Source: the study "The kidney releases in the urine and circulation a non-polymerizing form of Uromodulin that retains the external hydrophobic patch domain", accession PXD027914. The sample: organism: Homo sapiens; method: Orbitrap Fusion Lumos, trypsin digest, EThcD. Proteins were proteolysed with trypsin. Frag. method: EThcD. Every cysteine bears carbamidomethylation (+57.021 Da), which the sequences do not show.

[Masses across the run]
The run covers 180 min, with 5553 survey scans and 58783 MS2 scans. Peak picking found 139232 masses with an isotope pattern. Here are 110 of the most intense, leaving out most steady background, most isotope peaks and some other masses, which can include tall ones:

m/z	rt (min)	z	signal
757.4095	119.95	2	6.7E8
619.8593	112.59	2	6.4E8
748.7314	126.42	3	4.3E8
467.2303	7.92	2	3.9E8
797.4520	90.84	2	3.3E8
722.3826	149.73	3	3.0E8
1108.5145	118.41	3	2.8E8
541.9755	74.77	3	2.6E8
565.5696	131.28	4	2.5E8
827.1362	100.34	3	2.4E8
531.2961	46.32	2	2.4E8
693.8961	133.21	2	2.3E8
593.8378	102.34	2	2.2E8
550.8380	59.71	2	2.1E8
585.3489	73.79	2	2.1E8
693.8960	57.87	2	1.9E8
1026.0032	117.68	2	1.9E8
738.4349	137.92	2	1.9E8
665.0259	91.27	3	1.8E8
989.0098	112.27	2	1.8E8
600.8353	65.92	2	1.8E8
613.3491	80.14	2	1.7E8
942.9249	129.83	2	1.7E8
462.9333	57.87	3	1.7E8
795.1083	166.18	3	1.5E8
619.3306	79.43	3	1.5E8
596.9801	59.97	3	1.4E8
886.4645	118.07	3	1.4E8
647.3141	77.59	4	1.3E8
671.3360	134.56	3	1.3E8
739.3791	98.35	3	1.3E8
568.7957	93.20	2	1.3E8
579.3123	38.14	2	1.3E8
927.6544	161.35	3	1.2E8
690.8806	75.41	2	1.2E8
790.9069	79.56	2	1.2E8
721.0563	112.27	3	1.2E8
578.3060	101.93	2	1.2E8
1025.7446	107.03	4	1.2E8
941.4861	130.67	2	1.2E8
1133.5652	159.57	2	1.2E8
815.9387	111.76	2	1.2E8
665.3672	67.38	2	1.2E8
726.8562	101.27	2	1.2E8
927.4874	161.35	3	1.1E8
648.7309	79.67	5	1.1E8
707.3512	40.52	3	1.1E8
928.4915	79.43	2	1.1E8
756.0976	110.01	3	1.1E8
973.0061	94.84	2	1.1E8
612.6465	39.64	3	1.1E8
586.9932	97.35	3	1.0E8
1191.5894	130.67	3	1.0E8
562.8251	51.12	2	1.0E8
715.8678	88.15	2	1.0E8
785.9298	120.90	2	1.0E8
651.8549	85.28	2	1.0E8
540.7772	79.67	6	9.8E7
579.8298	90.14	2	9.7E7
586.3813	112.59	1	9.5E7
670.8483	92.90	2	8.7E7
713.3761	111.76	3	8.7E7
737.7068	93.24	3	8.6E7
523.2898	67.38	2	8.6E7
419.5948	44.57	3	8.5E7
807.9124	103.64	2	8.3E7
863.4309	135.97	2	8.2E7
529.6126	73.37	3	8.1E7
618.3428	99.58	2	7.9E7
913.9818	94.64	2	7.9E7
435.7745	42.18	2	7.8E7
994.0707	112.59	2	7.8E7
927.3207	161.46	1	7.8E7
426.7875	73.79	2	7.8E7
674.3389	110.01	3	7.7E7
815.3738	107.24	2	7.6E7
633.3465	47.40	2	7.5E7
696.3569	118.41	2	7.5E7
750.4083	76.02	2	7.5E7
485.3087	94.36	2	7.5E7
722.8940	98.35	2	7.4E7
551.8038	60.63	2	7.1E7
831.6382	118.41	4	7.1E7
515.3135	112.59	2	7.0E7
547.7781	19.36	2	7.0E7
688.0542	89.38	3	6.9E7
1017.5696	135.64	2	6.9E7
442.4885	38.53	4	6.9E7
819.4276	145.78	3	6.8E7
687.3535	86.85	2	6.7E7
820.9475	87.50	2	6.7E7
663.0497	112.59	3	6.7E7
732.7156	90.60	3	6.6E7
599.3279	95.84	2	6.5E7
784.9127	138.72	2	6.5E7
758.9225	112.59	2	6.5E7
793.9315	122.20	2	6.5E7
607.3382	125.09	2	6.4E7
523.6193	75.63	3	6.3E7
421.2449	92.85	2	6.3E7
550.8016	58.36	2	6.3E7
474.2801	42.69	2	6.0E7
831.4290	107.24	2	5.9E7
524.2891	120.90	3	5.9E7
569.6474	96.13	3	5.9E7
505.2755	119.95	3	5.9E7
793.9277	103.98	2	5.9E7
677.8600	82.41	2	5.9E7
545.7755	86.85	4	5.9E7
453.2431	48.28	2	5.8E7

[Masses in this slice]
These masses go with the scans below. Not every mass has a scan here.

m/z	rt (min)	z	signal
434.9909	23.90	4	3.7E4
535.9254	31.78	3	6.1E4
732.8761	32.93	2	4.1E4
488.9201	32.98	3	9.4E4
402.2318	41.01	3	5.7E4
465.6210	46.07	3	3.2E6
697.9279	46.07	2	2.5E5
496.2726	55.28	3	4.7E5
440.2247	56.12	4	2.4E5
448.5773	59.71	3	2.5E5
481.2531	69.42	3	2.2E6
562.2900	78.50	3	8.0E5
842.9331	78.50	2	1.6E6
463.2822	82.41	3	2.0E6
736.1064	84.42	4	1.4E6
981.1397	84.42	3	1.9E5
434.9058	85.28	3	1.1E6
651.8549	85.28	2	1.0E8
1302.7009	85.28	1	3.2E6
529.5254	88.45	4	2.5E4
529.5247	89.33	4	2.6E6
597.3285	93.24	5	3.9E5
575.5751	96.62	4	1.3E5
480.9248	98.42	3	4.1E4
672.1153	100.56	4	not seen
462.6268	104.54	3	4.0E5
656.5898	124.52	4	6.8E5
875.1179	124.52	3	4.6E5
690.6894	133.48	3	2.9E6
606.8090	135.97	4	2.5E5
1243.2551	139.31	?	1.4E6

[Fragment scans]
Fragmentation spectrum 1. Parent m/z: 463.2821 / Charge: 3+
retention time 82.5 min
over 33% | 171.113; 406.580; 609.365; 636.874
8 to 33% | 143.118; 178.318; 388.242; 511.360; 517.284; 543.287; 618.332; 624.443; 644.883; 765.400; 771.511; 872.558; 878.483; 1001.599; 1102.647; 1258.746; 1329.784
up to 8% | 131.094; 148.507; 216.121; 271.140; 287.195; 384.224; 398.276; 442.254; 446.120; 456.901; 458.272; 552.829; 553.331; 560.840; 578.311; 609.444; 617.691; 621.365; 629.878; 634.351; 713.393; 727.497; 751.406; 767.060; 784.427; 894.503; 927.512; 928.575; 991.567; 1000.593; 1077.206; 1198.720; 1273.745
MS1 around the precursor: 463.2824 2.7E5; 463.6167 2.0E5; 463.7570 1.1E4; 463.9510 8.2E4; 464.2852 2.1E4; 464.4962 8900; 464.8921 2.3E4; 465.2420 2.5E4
Peaks accounted for:
  609.365 y_10++
  636.874 z_11++
  406.580 y_10+++
  171.113 b_2
  618.332 z_5
  1001.599 c_9
  771.511 c_7
  388.242 z_3
  872.558 c_8
  1258.746 c_11
  1102.647 c_10
  517.284 z_4
  878.483 z_7
  511.360 c_5
  765.400 z_6
  624.443 c_6
  143.118 a_2
  644.883 y_11++
  1273.745 z_11+H
  991.567 z_8
  287.195 z_2
  398.276 c_4
  1000.593 c_9-H
  131.094 z_1
  553.331 z_9++ iso1
  621.365 b_11++
  552.829 z_9++
  634.351 y_5
  629.878 c_11++
  894.503 y_7
  560.840 y_9++
Putative peptide: VAPLLLFTETRK
Reliability: 99%

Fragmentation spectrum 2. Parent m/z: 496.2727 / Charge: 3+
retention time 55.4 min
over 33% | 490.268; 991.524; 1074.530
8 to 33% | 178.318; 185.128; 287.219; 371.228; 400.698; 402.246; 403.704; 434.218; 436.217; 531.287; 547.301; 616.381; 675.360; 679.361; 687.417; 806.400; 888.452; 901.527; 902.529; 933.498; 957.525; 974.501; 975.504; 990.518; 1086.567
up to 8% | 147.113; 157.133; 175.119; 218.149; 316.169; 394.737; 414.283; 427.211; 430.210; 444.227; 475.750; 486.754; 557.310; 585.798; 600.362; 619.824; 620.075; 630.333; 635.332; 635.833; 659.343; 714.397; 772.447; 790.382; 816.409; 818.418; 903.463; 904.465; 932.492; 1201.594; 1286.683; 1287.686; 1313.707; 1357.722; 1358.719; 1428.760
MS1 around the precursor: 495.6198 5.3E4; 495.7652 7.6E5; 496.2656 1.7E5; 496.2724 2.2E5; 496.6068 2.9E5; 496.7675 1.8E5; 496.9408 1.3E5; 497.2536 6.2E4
Peaks accounted for:
  490.268 prec-H2O+++
  1074.530 c_10
  679.361 c_13++
  616.381 y_5
  531.287 c_4
  888.452 c_9
  436.217 b_9++
  1086.567 z_11
  287.219 c_2
  400.698 b_8++
  402.246 c_3
  687.417 y_6
  957.525 z_10
  1201.594 z_12
  600.362 z_5
  427.211 b_9-H2O++
  659.343 c_6
  414.283 z_4
  772.447 z_7
  635.833 b_12++ iso1
  1358.719 c_13 iso1
  218.149 y_2
  1287.686 c_12 iso1
  147.113 y_1
  1357.722 c_13
  1286.683 c_12
  585.798 b_11++
  635.332 b_12++
  394.737 y_7++
Putative peptide: LRDEAGGTAWLVAK
Reliability: 99%
Probably co-isolated: AIMQLCVR (2+), giving y_1 175.119, b_2 185.128, b_3 316.169, y_3 434.218, b_4 444.227, y_4 547.301, b_5 557.310, y_5 675.360, y_6 806.400, b_7 816.409

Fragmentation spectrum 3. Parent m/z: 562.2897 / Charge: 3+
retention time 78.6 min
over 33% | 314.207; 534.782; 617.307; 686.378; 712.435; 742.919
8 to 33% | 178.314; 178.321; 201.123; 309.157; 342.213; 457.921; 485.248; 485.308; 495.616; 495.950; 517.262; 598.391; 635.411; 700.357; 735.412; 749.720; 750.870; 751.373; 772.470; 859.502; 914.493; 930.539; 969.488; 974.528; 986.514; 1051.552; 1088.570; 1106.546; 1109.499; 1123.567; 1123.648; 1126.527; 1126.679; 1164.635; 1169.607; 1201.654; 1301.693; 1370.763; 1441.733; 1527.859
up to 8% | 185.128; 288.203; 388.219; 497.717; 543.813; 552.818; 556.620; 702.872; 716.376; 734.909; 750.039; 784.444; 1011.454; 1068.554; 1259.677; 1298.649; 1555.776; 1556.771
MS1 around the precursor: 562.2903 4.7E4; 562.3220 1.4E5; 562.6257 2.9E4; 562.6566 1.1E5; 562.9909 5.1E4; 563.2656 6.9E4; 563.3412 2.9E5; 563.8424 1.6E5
Peaks accounted for:
  617.307 y_5
  1169.607 z_11
  969.488 b_10
  517.262 c_5
  986.514 c_10
  1441.733 c_14
  751.373 y_14++ iso1
  750.870 y_14++
  309.157 y_5++
  700.357 z_6
  1556.771 c_15 iso1
  716.376 y_6
  388.219 c_4
  1298.649 z_12
  556.620 prec-NH3+++
  1068.554 b_11
  1555.776 c_15
  185.128 b_2
Putative peptide: AIADEEGAIVVPVCNK
Reliability: 90%

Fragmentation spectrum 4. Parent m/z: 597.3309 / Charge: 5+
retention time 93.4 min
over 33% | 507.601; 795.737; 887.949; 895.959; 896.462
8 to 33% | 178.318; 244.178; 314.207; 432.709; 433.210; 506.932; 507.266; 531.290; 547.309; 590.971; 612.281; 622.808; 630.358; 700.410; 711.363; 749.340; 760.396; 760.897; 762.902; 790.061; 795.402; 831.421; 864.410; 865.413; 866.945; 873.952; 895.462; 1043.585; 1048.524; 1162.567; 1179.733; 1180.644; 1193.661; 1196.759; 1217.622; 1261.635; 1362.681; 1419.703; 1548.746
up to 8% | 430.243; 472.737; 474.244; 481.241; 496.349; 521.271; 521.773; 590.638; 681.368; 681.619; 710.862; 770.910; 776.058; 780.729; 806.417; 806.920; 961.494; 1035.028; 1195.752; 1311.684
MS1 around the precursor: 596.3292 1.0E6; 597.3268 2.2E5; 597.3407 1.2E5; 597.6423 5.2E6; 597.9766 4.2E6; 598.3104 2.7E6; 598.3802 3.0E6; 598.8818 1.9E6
Peaks accounted for: no assignments
Putative peptide: none found

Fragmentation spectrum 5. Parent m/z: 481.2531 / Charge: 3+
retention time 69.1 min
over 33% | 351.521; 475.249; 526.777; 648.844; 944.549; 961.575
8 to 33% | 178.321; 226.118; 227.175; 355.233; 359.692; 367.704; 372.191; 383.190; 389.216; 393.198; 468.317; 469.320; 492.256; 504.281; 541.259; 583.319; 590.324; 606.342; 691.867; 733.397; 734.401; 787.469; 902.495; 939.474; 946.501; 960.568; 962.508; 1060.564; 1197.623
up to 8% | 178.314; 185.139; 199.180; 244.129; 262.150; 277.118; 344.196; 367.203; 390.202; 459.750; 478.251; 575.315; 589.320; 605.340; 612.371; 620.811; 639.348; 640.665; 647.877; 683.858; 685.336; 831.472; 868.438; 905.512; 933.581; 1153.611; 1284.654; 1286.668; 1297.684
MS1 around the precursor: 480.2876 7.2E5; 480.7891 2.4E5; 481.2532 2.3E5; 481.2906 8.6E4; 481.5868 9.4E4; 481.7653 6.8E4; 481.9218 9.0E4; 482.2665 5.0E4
Peaks accounted for:
  526.777 y_10++
  475.249 prec-H2O+++
  648.844 z_12++
  351.521 y_10+++
  939.474 z_9
  372.191 b_3-H2O
  393.198 y_7++
  504.281 c_4
  1060.564 c_10
  583.319 y_11++
  1197.623 c_11
  902.495 c_8
  787.469 c_7
  541.259 z_5
  389.216 y_11+++
  383.190 z_3
  390.202 b_3
  639.348 b_6-H2O
  1284.654 c_12
  1297.684 z_12+H
  478.251 y_9++
  575.315 c_5
  868.438 z_8
  262.150 y_2
  277.118 b_2
Putative peptide: EFLPAVIDSAHSR
Reliability: 95%
Probably co-isolated: LLQLPGYR (2+), giving b_2 227.175, b_3 355.233, b_4 468.317, y_4 492.256, y_5 605.340, y_6 733.397

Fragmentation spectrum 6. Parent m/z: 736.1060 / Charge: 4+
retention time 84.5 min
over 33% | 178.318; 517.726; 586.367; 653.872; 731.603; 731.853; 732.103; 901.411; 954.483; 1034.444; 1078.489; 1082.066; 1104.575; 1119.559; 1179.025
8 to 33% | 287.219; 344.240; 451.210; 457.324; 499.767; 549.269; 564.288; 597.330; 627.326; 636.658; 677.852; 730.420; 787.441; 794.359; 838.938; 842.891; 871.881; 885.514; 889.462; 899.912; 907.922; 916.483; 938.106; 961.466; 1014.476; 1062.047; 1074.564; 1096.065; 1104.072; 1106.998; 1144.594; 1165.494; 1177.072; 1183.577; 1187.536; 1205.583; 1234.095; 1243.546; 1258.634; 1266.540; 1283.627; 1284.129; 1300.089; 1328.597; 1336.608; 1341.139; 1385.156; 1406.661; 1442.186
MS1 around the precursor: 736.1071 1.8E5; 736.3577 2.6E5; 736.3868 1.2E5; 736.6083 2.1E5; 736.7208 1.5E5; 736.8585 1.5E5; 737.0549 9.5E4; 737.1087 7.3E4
Peaks accounted for:
  731.853 prec-NH3++++
  732.103 prec-NH3++++ iso1
  731.603 prec-H2O++++
  586.367 c_5
  1179.025 z_23++
  954.483 b_18++
  1034.444 y_10
  1119.559 c_21++
  517.726 y_10++
  1078.489 z_20++
  787.441 c_8
  889.462 c_17++
  636.658 b_18+++
  1144.594 c_11
  1284.129 c_25++ iso1
  838.938 c_16++
  1406.661 c_27++
  677.852 b_13++
  899.912 z_17++
  794.359 y_15++
  1165.494 z_11
  1205.583 c_23++
  730.420 c_7
  1062.047 c_20++
  1177.072 c_22++
  842.891 z_16++
  1328.597 z_26++
  1258.634 c_12
  1234.095 c_24++
  549.269 y_5
  1341.139 c_26++
  1243.546 z_24++
  1283.627 c_25++
  938.106 c_27+++
  564.288 b_11++
  907.922 y_17++
  1300.089 z_25++
  1106.998 z_21++
  499.767 b_10++
  457.324 c_4
  1266.540 z_12
  287.219 c_2
  344.240 c_3
  916.483 c_9
  1336.608 y_26++
Putative peptide: IRGIESGGEVENLPAHTFPTDDGGVDMK
Reliability: 99%

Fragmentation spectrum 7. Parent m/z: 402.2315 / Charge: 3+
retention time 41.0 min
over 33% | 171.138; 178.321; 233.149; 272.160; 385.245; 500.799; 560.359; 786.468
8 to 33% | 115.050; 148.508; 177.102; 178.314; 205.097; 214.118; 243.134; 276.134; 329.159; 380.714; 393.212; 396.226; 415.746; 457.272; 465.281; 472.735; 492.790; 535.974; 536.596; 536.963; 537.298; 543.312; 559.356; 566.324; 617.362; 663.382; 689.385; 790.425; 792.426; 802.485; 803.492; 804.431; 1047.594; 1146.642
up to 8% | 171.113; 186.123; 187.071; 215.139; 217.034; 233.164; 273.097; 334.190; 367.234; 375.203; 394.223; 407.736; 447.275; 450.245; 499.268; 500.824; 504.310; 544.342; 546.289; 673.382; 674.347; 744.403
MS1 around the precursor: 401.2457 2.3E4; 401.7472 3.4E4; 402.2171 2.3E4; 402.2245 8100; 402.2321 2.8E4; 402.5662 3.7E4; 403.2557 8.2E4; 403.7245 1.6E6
Peaks accounted for:
  500.799 y_9++
  272.160 z_4++
  465.281 y_8++
  177.102 a_2
  205.097 b_2
  415.746 y_7++
  1047.594 c_10
  457.272 z_8++
  566.324 z_10++
  396.226 prec-H2O+++
  543.312 z_4
  663.382 c_7
  276.134 b_3
  492.790 z_9++
  792.426 c_8
  375.203 b_4
  407.736 z_7++
Putative peptide: GFAVVATEVRR
Reliability: 99%

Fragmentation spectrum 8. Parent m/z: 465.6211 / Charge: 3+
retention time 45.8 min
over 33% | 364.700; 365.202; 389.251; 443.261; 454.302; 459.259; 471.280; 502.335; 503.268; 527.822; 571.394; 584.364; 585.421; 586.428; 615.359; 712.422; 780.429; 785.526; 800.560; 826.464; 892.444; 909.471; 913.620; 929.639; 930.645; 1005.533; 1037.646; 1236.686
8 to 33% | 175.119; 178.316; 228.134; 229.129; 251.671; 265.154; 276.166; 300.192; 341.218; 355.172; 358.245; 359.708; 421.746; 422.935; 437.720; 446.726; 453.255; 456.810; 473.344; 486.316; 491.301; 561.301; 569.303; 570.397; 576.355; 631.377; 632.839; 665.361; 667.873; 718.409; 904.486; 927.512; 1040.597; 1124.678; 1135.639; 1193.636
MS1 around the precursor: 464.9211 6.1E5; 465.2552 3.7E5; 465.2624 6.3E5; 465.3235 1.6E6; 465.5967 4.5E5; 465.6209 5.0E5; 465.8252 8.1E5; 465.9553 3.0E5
Peaks accounted for:
  527.822 y_9++
  471.280 y_8++
  389.251 b_8-H2O++
  584.364 y_10++
  712.422 z_6
  1037.646 c_10
  826.464 z_7
  454.302 b_5
  570.397 c_6
  341.218 b_4
  576.355 z_10++
  1124.678 c_11
  228.134 b_3
  358.245 c_4
  422.935 y_11+++
  421.746 y_7++
  175.119 y_1
Putative peptide: AGVLIVNKPQSLR
Reliability: 99%
Probably co-isolated: KLMTTTSELITR (3+), giving y_2 276.166, y_4 502.335, y_5 631.377, y_6 718.409, b_8 892.444, b_9 1005.533

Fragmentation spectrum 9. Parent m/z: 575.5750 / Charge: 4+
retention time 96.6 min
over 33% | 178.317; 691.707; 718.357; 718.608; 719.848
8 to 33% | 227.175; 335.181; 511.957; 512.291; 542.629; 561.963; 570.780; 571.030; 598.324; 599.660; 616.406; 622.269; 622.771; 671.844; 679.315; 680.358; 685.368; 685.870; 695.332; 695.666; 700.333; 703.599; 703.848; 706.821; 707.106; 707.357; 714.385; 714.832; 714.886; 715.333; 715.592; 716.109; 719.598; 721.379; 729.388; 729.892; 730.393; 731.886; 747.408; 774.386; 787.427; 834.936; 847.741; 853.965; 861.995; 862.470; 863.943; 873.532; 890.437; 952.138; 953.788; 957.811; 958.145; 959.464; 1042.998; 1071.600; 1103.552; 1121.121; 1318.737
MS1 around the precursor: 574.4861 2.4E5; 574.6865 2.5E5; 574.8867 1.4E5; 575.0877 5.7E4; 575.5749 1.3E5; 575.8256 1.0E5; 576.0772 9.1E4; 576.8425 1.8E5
Peaks accounted for: no assignments
Putative peptide: unknown

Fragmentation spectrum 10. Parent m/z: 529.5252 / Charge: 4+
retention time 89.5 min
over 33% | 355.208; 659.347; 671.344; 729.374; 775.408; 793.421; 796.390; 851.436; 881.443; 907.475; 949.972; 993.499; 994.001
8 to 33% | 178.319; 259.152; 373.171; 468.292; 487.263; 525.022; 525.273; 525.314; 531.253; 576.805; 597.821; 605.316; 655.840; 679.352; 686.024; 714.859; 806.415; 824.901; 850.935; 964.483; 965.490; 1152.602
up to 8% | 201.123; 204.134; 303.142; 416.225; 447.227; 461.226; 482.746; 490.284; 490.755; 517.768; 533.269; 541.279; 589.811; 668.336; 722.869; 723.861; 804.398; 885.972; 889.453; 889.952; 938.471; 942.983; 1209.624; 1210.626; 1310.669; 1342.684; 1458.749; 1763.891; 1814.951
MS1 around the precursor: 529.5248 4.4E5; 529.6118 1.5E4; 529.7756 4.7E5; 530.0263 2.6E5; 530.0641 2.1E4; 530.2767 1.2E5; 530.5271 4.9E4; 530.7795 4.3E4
Peaks accounted for:
  881.443 z_16++
  994.001 c_18++ iso1
  729.374 c_13++
  993.499 c_18++
  793.421 c_14++
  355.208 c_3
  659.347 z_6
  796.390 z_14++
  671.344 b_6
  949.972 z_17++
  775.408 c_7
  851.436 c_15++ iso1
  655.840 c_12++
  714.859 z_13++
  525.314 c_5
  850.935 c_15++
  1152.602 c_10
  806.415 z_7
  965.490 z_9+H
  468.292 c_4
  824.901 z_15++
  605.316 c_11++
  576.805 c_10++
  525.273 prec-H2O++++ iso1
  679.352 y_12++
  531.253 z_5
  597.821 y_11++
  964.483 z_9
  525.022 prec-H2O++++
  1210.626 c_11 iso1
  1209.624 c_11
  533.269 z_10++
  722.869 y_13++
  482.746 z_9++
  541.279 y_10++
  889.952 b_16-H2O++
  1310.669 c_12
  889.453 y_16++
  461.226 b_8++
  589.811 z_11++
  416.225 z_4
  204.134 y_2
  804.398 y_14++
  517.768 b_9++
  1342.684 z_12+H
  201.123 b_2
  490.755 y_9++
  938.471 c_8
  303.142 z_3
Putative peptide: ISHLGYSYITGTFKDLDGK
Reliability: 75%
Next best: ISHLGYSYITGTFKDIDGK 25%
I/L variants: identical fragment masses.

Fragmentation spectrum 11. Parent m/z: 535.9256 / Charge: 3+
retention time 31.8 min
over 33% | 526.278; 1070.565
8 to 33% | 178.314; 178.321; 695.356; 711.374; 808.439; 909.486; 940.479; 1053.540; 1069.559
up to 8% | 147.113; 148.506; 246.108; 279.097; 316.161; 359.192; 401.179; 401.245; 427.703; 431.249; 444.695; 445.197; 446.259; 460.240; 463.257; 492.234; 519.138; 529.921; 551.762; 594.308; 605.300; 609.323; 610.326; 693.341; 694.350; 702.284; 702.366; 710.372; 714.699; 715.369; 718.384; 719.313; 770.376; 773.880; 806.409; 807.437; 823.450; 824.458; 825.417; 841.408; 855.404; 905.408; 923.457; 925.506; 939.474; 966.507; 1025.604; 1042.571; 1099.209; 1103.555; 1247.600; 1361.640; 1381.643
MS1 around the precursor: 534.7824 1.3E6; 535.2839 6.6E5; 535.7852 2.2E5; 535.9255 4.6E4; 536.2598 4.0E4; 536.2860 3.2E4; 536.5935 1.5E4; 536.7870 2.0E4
Peaks accounted for:
  529.921 prec-H2O+++
  1247.600 c_11
  401.179 b_7++
  605.300 y_5
  1361.640 c_12
  551.762 b_10++
  718.384 y_6
  1103.555 z_10
  905.408 c_8
  1381.643 z_12
  702.366 z_6
  492.234 b_9-H2O++
  444.695 b_8++
  702.284 b_6
  719.313 c_6
Putative peptide: HADYTNVSLTQNSR
Reliability: 90%
Probably co-isolated: SGTLTYEAVK (2+), giving y_1 147.113, b_3 246.108, b_4 359.192, y_4 446.259, b_5 460.240, y_5 609.323, y_6 710.372, y_7 823.450

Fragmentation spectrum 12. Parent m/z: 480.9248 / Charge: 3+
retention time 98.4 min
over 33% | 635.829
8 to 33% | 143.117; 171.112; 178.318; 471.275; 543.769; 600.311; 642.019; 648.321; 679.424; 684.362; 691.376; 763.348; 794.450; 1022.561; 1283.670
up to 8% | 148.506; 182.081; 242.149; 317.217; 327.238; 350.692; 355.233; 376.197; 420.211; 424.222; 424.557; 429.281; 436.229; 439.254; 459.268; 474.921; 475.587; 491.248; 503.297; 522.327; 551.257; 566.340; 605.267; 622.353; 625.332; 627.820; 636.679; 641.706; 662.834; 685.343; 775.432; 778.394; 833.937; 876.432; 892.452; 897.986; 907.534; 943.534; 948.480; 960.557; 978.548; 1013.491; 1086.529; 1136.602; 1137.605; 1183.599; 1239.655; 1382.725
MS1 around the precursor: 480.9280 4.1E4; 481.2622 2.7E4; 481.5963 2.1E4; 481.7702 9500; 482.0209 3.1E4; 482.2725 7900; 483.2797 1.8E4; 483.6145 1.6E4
Peaks accounted for:
  635.829 y_11++
  171.112 b_2
  143.117 a_2
  679.424 c_7
  600.311 y_10++
  794.450 c_8
  1283.670 c_12
  543.769 y_9++
  648.321 z_5
  1022.561 c_10
  763.348 z_6
  684.362 z_12++
  242.149 b_3
  907.534 c_9
  566.340 c_6
  876.432 z_7
  355.233 b_4
  420.211 z_3
  474.921 prec-H2O+++
  1013.491 z_8
  1086.529 y_9
  627.820 z_11++
  436.229 y_3
  429.281 c_5
  892.452 y_7
  327.238 a_4
  424.557 y_11+++ iso1
  1183.599 z_10
  424.222 y_11+++
  551.257 y_4
  1136.602 c_11
Putative peptide: GLALGHLDLDNFR
Reliability: 50%
Next best: GIALGHLDLDNFR 50%
I/L variants: identical fragment masses.

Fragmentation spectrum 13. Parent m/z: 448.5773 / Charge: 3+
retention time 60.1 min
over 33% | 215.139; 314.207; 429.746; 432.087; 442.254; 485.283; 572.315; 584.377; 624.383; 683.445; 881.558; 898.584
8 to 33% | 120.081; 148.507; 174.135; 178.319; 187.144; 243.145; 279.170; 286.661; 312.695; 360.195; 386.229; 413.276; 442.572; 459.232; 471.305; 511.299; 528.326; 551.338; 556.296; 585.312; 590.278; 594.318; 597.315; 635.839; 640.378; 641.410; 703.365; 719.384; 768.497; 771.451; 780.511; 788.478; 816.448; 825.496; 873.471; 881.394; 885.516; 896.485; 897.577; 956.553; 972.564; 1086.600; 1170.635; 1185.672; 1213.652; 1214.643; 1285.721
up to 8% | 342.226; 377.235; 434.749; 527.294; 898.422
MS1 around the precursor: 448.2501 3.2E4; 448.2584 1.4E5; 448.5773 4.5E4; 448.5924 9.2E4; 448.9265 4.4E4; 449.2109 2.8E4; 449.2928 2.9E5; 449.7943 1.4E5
Peaks accounted for:
  635.839 z_13++
  1214.643 c_13
  1086.600 c_12
  585.312 y_12-H2O++
  594.318 y_12++
  442.572 prec-H2O+++
Putative peptide: GVVADLGTVEGAQK
Reliability: 85%
Probably co-isolated: RLPSGLFSPNVR (3+), giving y_4 485.283, b_5 511.299, y_5 572.315, b_6 624.383, y_6 719.384, b_7 771.451

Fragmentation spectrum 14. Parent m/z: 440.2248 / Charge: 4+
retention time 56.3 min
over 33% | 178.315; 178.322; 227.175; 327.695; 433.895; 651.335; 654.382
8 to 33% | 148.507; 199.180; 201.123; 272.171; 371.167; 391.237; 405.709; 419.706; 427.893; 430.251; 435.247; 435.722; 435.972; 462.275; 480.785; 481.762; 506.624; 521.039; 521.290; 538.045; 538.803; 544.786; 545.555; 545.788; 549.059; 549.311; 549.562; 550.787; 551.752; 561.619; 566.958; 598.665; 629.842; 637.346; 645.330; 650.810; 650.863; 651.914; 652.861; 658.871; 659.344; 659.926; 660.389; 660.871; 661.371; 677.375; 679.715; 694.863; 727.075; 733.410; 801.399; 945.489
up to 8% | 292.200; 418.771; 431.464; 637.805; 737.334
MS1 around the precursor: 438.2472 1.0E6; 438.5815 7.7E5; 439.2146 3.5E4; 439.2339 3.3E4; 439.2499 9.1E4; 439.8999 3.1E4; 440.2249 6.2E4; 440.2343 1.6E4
Peaks accounted for:
  480.785 y_8++
  435.722 prec-H2O++++
  435.972 prec-NH3++++
  272.171 y_2
  637.346 y_5
  694.863 c_12++
  629.842 y_11-H2O++
  371.167 c_3
Putative peptide: ESHQANMPLIHLDPR
Reliability: 90%

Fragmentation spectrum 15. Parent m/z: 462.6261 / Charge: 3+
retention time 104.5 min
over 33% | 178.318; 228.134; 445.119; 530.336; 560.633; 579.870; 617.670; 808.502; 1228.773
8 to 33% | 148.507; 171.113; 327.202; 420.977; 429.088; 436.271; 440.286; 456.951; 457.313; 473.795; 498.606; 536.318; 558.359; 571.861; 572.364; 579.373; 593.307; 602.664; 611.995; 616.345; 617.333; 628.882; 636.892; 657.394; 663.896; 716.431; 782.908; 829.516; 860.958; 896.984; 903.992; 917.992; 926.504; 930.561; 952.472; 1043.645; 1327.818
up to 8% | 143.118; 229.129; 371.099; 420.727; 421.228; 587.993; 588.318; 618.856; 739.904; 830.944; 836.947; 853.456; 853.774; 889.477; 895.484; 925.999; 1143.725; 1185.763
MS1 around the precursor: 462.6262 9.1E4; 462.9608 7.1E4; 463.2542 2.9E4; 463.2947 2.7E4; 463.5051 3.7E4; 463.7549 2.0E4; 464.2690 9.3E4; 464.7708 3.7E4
Peaks accounted for:
  808.502 c_7
  579.870 y_10++
  1228.773 c_11
  228.134 b_2
  530.336 y_9++
  579.373 z_5
  628.882 z_11++
  930.561 z_8
  636.892 y_11++
  327.202 b_3
  473.795 y_8++
  558.359 c_5
  572.364 z_10++ iso1
  456.951 prec-NH3+++
  716.431 z_6
  1043.645 z_9
  457.313 c_4
  440.286 b_4
  571.861 z_10++
  829.516 z_7
  1143.725 z_10+H
Putative peptide: LNVITLHLPPLR
Reliability: 99%

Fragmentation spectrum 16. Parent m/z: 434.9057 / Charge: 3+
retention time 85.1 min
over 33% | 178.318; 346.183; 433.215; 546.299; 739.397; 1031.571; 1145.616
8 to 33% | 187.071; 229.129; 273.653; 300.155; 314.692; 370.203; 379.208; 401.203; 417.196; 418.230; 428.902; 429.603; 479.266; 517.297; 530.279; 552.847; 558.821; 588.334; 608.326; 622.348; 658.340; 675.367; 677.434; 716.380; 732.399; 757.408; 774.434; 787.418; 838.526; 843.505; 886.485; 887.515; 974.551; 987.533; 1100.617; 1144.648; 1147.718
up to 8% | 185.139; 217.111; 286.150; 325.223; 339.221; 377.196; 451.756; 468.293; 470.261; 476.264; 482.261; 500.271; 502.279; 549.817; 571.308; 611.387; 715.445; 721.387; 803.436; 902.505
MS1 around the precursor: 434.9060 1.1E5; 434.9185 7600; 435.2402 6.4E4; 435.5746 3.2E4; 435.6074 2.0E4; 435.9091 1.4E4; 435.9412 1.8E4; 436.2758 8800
Peaks accounted for:
  433.215 y_4
  1145.616 c_12
  546.299 y_5
  346.183 y_3
  1031.571 c_11
  739.397 b_8-H2O
  273.653 y_5++
  887.515 c_9
  608.326 z_12++
  886.485 z_9
  987.533 z_10
  757.408 b_8
  1100.617 z_11
  300.155 b_3
  974.551 c_10
  187.071 b_2
  675.367 c_7
  428.902 prec-H2O+++
  417.196 z_4
  774.434 c_8
  787.418 z_8
  658.340 b_7
  588.334 c_6
  732.399 y_7
  716.380 z_7
  558.821 y_11++
  517.297 c_5
  401.203 b_4
  530.279 z_5
  418.230 c_4
  500.271 b_5
  502.279 y_10++
  451.756 y_9++
  902.505 y_9
  803.436 y_8
  571.308 b_6
  482.261 b_5-H2O
  549.817 y_11-H2O++
  217.111 y_4++
Putative peptide: ADLTVASVLSGNR
Reliability: 99%

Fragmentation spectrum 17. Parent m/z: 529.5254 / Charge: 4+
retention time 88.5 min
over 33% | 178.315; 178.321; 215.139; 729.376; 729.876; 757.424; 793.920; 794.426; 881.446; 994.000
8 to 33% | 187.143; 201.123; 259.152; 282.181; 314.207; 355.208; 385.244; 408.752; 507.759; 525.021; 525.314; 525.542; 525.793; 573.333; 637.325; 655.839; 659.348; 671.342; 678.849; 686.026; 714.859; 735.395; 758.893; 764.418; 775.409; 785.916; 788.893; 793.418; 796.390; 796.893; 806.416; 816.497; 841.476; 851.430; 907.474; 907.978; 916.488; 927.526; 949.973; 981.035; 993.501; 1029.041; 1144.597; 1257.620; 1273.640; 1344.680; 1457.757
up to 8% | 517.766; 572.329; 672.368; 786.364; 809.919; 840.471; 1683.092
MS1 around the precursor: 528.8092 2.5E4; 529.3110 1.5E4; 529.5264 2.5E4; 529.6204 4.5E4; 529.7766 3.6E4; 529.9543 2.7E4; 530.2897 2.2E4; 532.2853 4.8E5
Peaks accounted for:
  793.920 c_14++ iso1
  729.876 c_13++ iso1
  729.376 c_13++
  994.000 c_18++ iso1
  881.446 z_16++
  793.418 c_14++
  993.501 c_18++
  659.348 z_6
  949.973 z_17++
  355.208 c_3
  796.893 z_14++ iso1
  201.123 b_2
  525.021 prec-H2O++++
  655.839 c_12++
  796.390 z_14++
  775.409 c_7
  806.416 z_7
  714.859 z_13++
  525.314 c_5
  517.766 b_9++
Putative peptide: ISHLGYSYITGTFKDLDGK
Reliability: 75%
Next best: ISHLGYSYITGTFKDIDGK 25%
I/L variants: identical fragment masses.

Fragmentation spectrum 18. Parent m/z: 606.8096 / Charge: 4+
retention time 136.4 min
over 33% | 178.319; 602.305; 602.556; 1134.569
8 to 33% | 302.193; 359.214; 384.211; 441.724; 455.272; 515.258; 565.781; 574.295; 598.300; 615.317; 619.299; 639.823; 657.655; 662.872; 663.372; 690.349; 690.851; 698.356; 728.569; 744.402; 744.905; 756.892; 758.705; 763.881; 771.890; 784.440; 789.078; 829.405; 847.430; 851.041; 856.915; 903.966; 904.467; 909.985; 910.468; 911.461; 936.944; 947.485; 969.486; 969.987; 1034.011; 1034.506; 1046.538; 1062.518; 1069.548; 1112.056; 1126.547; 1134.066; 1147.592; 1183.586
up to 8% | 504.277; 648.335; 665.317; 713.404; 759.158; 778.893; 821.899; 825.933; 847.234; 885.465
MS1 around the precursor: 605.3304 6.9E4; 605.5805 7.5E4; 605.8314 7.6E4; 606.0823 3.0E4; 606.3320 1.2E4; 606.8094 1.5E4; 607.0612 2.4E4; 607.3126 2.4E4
Peaks accounted for:
  602.556 prec-NH3++++
  602.305 prec-H2O++++
  1134.569 c_20++ iso1
  1134.066 c_20++
  829.405 y_13++
  698.356 y_11++
  969.987 c_17++ iso1
  1062.518 z_19++
  969.486 c_17++
  904.467 c_16++ iso1
  1147.592 c_11
  598.300 y_9++
  455.272 b_4
  1126.547 z_20++
  302.193 c_2
  515.258 b_10++
  690.851 z_11++ iso1
  359.214 c_3
  763.881 z_12++
  1046.538 c_10
  384.211 b_8++
  936.944 y_16++
  1034.011 z_18++
  574.295 c_11++
  690.349 z_11++
  1069.548 c_19++
  639.823 z_10++
  615.317 b_12++
  771.890 y_12++
  441.724 b_9++
  903.966 c_16++
  619.299 z_5
  856.915 z_14++
  847.430 c_15++
  565.781 b_11++
  784.440 c_8
  713.404 c_7
  778.893 c_14++
  504.277 y_4
  885.465 y_7
Putative peptide: RQGLPSGADFTVFYHLMSLER
Reliability: 50%
Next best: RQGLPSGADFTVFYHLMSIER 50%
I/L variants: identical fragment masses.

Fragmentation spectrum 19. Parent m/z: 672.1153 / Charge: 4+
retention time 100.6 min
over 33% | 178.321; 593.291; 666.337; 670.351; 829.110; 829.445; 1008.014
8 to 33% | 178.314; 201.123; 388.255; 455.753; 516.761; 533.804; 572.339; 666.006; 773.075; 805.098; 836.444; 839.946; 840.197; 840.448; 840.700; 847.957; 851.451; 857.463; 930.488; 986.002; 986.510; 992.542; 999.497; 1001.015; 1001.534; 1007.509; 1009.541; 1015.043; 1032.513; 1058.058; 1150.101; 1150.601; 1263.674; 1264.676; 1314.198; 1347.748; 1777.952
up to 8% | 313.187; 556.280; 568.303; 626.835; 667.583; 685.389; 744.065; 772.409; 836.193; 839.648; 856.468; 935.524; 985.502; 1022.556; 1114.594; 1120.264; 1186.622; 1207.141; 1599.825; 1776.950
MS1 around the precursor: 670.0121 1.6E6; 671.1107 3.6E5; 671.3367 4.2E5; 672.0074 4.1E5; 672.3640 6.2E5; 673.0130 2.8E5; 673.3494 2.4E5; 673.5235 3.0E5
Peaks accounted for:
  829.445 y_23+++ iso1
  829.110 y_23+++
  670.351 z_12++
  847.957 z_15++
  201.123 b_2
  1264.676 c_24++
  455.753 z_8++
  1347.748 c_13
  1150.601 z_21++ iso1
  572.339 c_6
  992.542 c_10
  1058.058 z_19++
  1001.534 c_19++
  1777.952 c_17 iso1
  533.804 z_9++
  1150.101 z_21++
  388.255 c_4
  1022.556 y_18++
  772.409 y_21+++
  1776.950 c_17
  1114.594 y_20++
  626.835 z_11++
  685.389 z_6
  935.524 c_9
  1186.622 c_23++
Putative peptide: TVGISPSYLGLIESGERQPDAAIRR
Reliability: 99%

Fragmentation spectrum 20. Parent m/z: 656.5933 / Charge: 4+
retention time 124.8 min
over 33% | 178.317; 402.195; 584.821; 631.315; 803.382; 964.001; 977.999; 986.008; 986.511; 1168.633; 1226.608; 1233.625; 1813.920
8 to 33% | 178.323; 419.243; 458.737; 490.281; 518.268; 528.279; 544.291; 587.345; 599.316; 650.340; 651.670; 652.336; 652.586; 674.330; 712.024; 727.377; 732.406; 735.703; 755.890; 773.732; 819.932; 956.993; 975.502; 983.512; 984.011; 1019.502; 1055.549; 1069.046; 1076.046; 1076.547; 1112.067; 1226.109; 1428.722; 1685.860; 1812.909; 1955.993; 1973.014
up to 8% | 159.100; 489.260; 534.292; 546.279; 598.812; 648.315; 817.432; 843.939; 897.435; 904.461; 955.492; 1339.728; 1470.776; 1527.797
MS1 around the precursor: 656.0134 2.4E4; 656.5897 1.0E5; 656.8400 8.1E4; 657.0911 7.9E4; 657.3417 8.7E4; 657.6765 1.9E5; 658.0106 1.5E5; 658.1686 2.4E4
Peaks accounted for:
  1233.625 c_22++
  1226.608 z_22++ iso1
  631.315 b_17+++
  1019.502 c_18++
  1076.547 y_19++
  732.406 y_6
  652.586 prec-NH3++++ iso1
  1226.109 z_22++
  735.703 b_20+++
  1076.046 c_19++
  674.330 b_18+++
  650.340 z_11++
  712.024 b_19+++
  599.316 c_11++ iso1
  490.281 y_4
  419.243 y_3
  1428.722 z_12
  1112.067 z_20++
  652.336 prec-NH3++++
  587.345 z_5
  598.812 c_11++
  489.260 c_4
  904.461 z_15++
  817.432 c_8
  843.939 y_14++
  534.292 c_10++
  546.279 c_5
  159.100 z_1
Putative peptide: RMPSGGTIHIEEIQDQVELALMR
Reliability: 90%

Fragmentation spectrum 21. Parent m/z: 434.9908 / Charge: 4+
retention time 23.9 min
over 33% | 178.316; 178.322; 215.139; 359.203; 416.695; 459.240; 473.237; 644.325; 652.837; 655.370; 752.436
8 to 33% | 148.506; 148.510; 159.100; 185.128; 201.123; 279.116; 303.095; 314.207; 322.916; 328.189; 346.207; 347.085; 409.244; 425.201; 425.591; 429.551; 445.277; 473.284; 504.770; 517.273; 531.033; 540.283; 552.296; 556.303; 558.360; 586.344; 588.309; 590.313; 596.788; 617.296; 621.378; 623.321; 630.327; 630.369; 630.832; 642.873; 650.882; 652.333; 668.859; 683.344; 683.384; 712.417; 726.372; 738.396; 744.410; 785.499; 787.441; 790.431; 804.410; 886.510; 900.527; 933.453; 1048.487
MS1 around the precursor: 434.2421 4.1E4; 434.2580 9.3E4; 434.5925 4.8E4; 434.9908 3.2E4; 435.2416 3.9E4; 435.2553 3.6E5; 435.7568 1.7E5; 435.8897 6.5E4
Peaks accounted for:
  683.384 c_12++
  790.431 c_14++
  504.770 z_9++
  668.859 z_12++
  726.372 z_13++
  886.510 c_8
  787.441 c_7
  159.100 z_1
Putative peptide: LRDSQLGVDKVHDVR
Reliability: 90%

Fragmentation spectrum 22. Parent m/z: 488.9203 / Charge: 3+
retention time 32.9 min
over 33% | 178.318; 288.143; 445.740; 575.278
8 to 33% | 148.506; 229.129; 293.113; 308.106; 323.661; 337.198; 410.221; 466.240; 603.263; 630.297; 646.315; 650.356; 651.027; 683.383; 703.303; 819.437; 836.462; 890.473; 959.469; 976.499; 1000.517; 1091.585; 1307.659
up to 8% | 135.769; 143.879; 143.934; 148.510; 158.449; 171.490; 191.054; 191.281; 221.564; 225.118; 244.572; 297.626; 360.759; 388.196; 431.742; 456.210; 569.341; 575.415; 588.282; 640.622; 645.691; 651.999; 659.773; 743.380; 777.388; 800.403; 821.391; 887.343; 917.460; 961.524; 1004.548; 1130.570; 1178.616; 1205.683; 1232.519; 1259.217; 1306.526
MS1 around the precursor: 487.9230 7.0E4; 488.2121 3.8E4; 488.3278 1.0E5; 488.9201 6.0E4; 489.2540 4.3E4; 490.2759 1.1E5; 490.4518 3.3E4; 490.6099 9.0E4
Peaks accounted for:
  445.740 b_8++
  575.278 y_5
  288.143 z_2
  1307.659 c_12
  836.462 c_7
  630.297 z_6
  890.473 b_8
  323.661 y_6++
  1000.517 z_10
  646.315 y_6
  819.437 b_7
  466.240 c_3
  1091.585 c_10
  337.198 c_2
  410.221 b_7++
  743.380 z_7
  1178.616 c_11
  800.403 z_8
  1004.548 c_9
  1130.570 z_11+H
Putative peptide: YRESLGIAPSSER
Reliability: 99%

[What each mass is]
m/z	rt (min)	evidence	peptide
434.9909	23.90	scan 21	LRDSQLGVDKVHDVR
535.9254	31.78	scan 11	HADYTNVSLTQNSR
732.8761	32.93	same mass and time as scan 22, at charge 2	YRESLGIAPSSER
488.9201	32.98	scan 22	YRESLGIAPSSER
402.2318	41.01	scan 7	GFAVVATEVRR
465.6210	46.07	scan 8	AGVLIVNKPQSLR
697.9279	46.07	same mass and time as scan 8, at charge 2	AGVLIVNKPQSLR
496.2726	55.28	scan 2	LRDEAGGTAWLVAK
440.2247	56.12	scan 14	ESHQANMPLIHLDPR
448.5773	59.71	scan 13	GVVADLGTVEGAQK
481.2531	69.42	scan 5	EFLPAVIDSAHSR
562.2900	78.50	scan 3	AIADEEGAIVVPVCNK
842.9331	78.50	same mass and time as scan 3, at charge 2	AIADEEGAIVVPVCNK
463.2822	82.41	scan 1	VAPLLLFTETRK
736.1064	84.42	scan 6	IRGIESGGEVENLPAHTFPTDDGGVDMK
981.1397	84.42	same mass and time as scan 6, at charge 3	IRGIESGGEVENLPAHTFPTDDGGVDMK
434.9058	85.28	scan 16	ADLTVASVLSGNR
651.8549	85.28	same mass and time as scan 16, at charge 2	ADLTVASVLSGNR
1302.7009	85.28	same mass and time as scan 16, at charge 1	ADLTVASVLSGNR
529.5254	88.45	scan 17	ISHLGYSYITGTFKDLDGK (I or L uncertain)
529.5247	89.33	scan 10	ISHLGYSYITGTFKDLDGK (I or L uncertain)
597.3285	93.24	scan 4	unknown
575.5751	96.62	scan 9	unknown
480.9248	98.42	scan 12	GLALGHLDLDNFR (I or L uncertain)
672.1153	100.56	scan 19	TVGISPSYLGLIESGERQPDAAIRR
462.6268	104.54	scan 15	LNVITLHLPPLR
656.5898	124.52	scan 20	RMPSGGTIHIEEIQDQVELALMR
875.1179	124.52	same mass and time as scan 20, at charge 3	RMPSGGTIHIEEIQDQVELALMR
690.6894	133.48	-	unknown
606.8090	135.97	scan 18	RQGLPSGADFTVFYHLMSLER (I or L uncertain)
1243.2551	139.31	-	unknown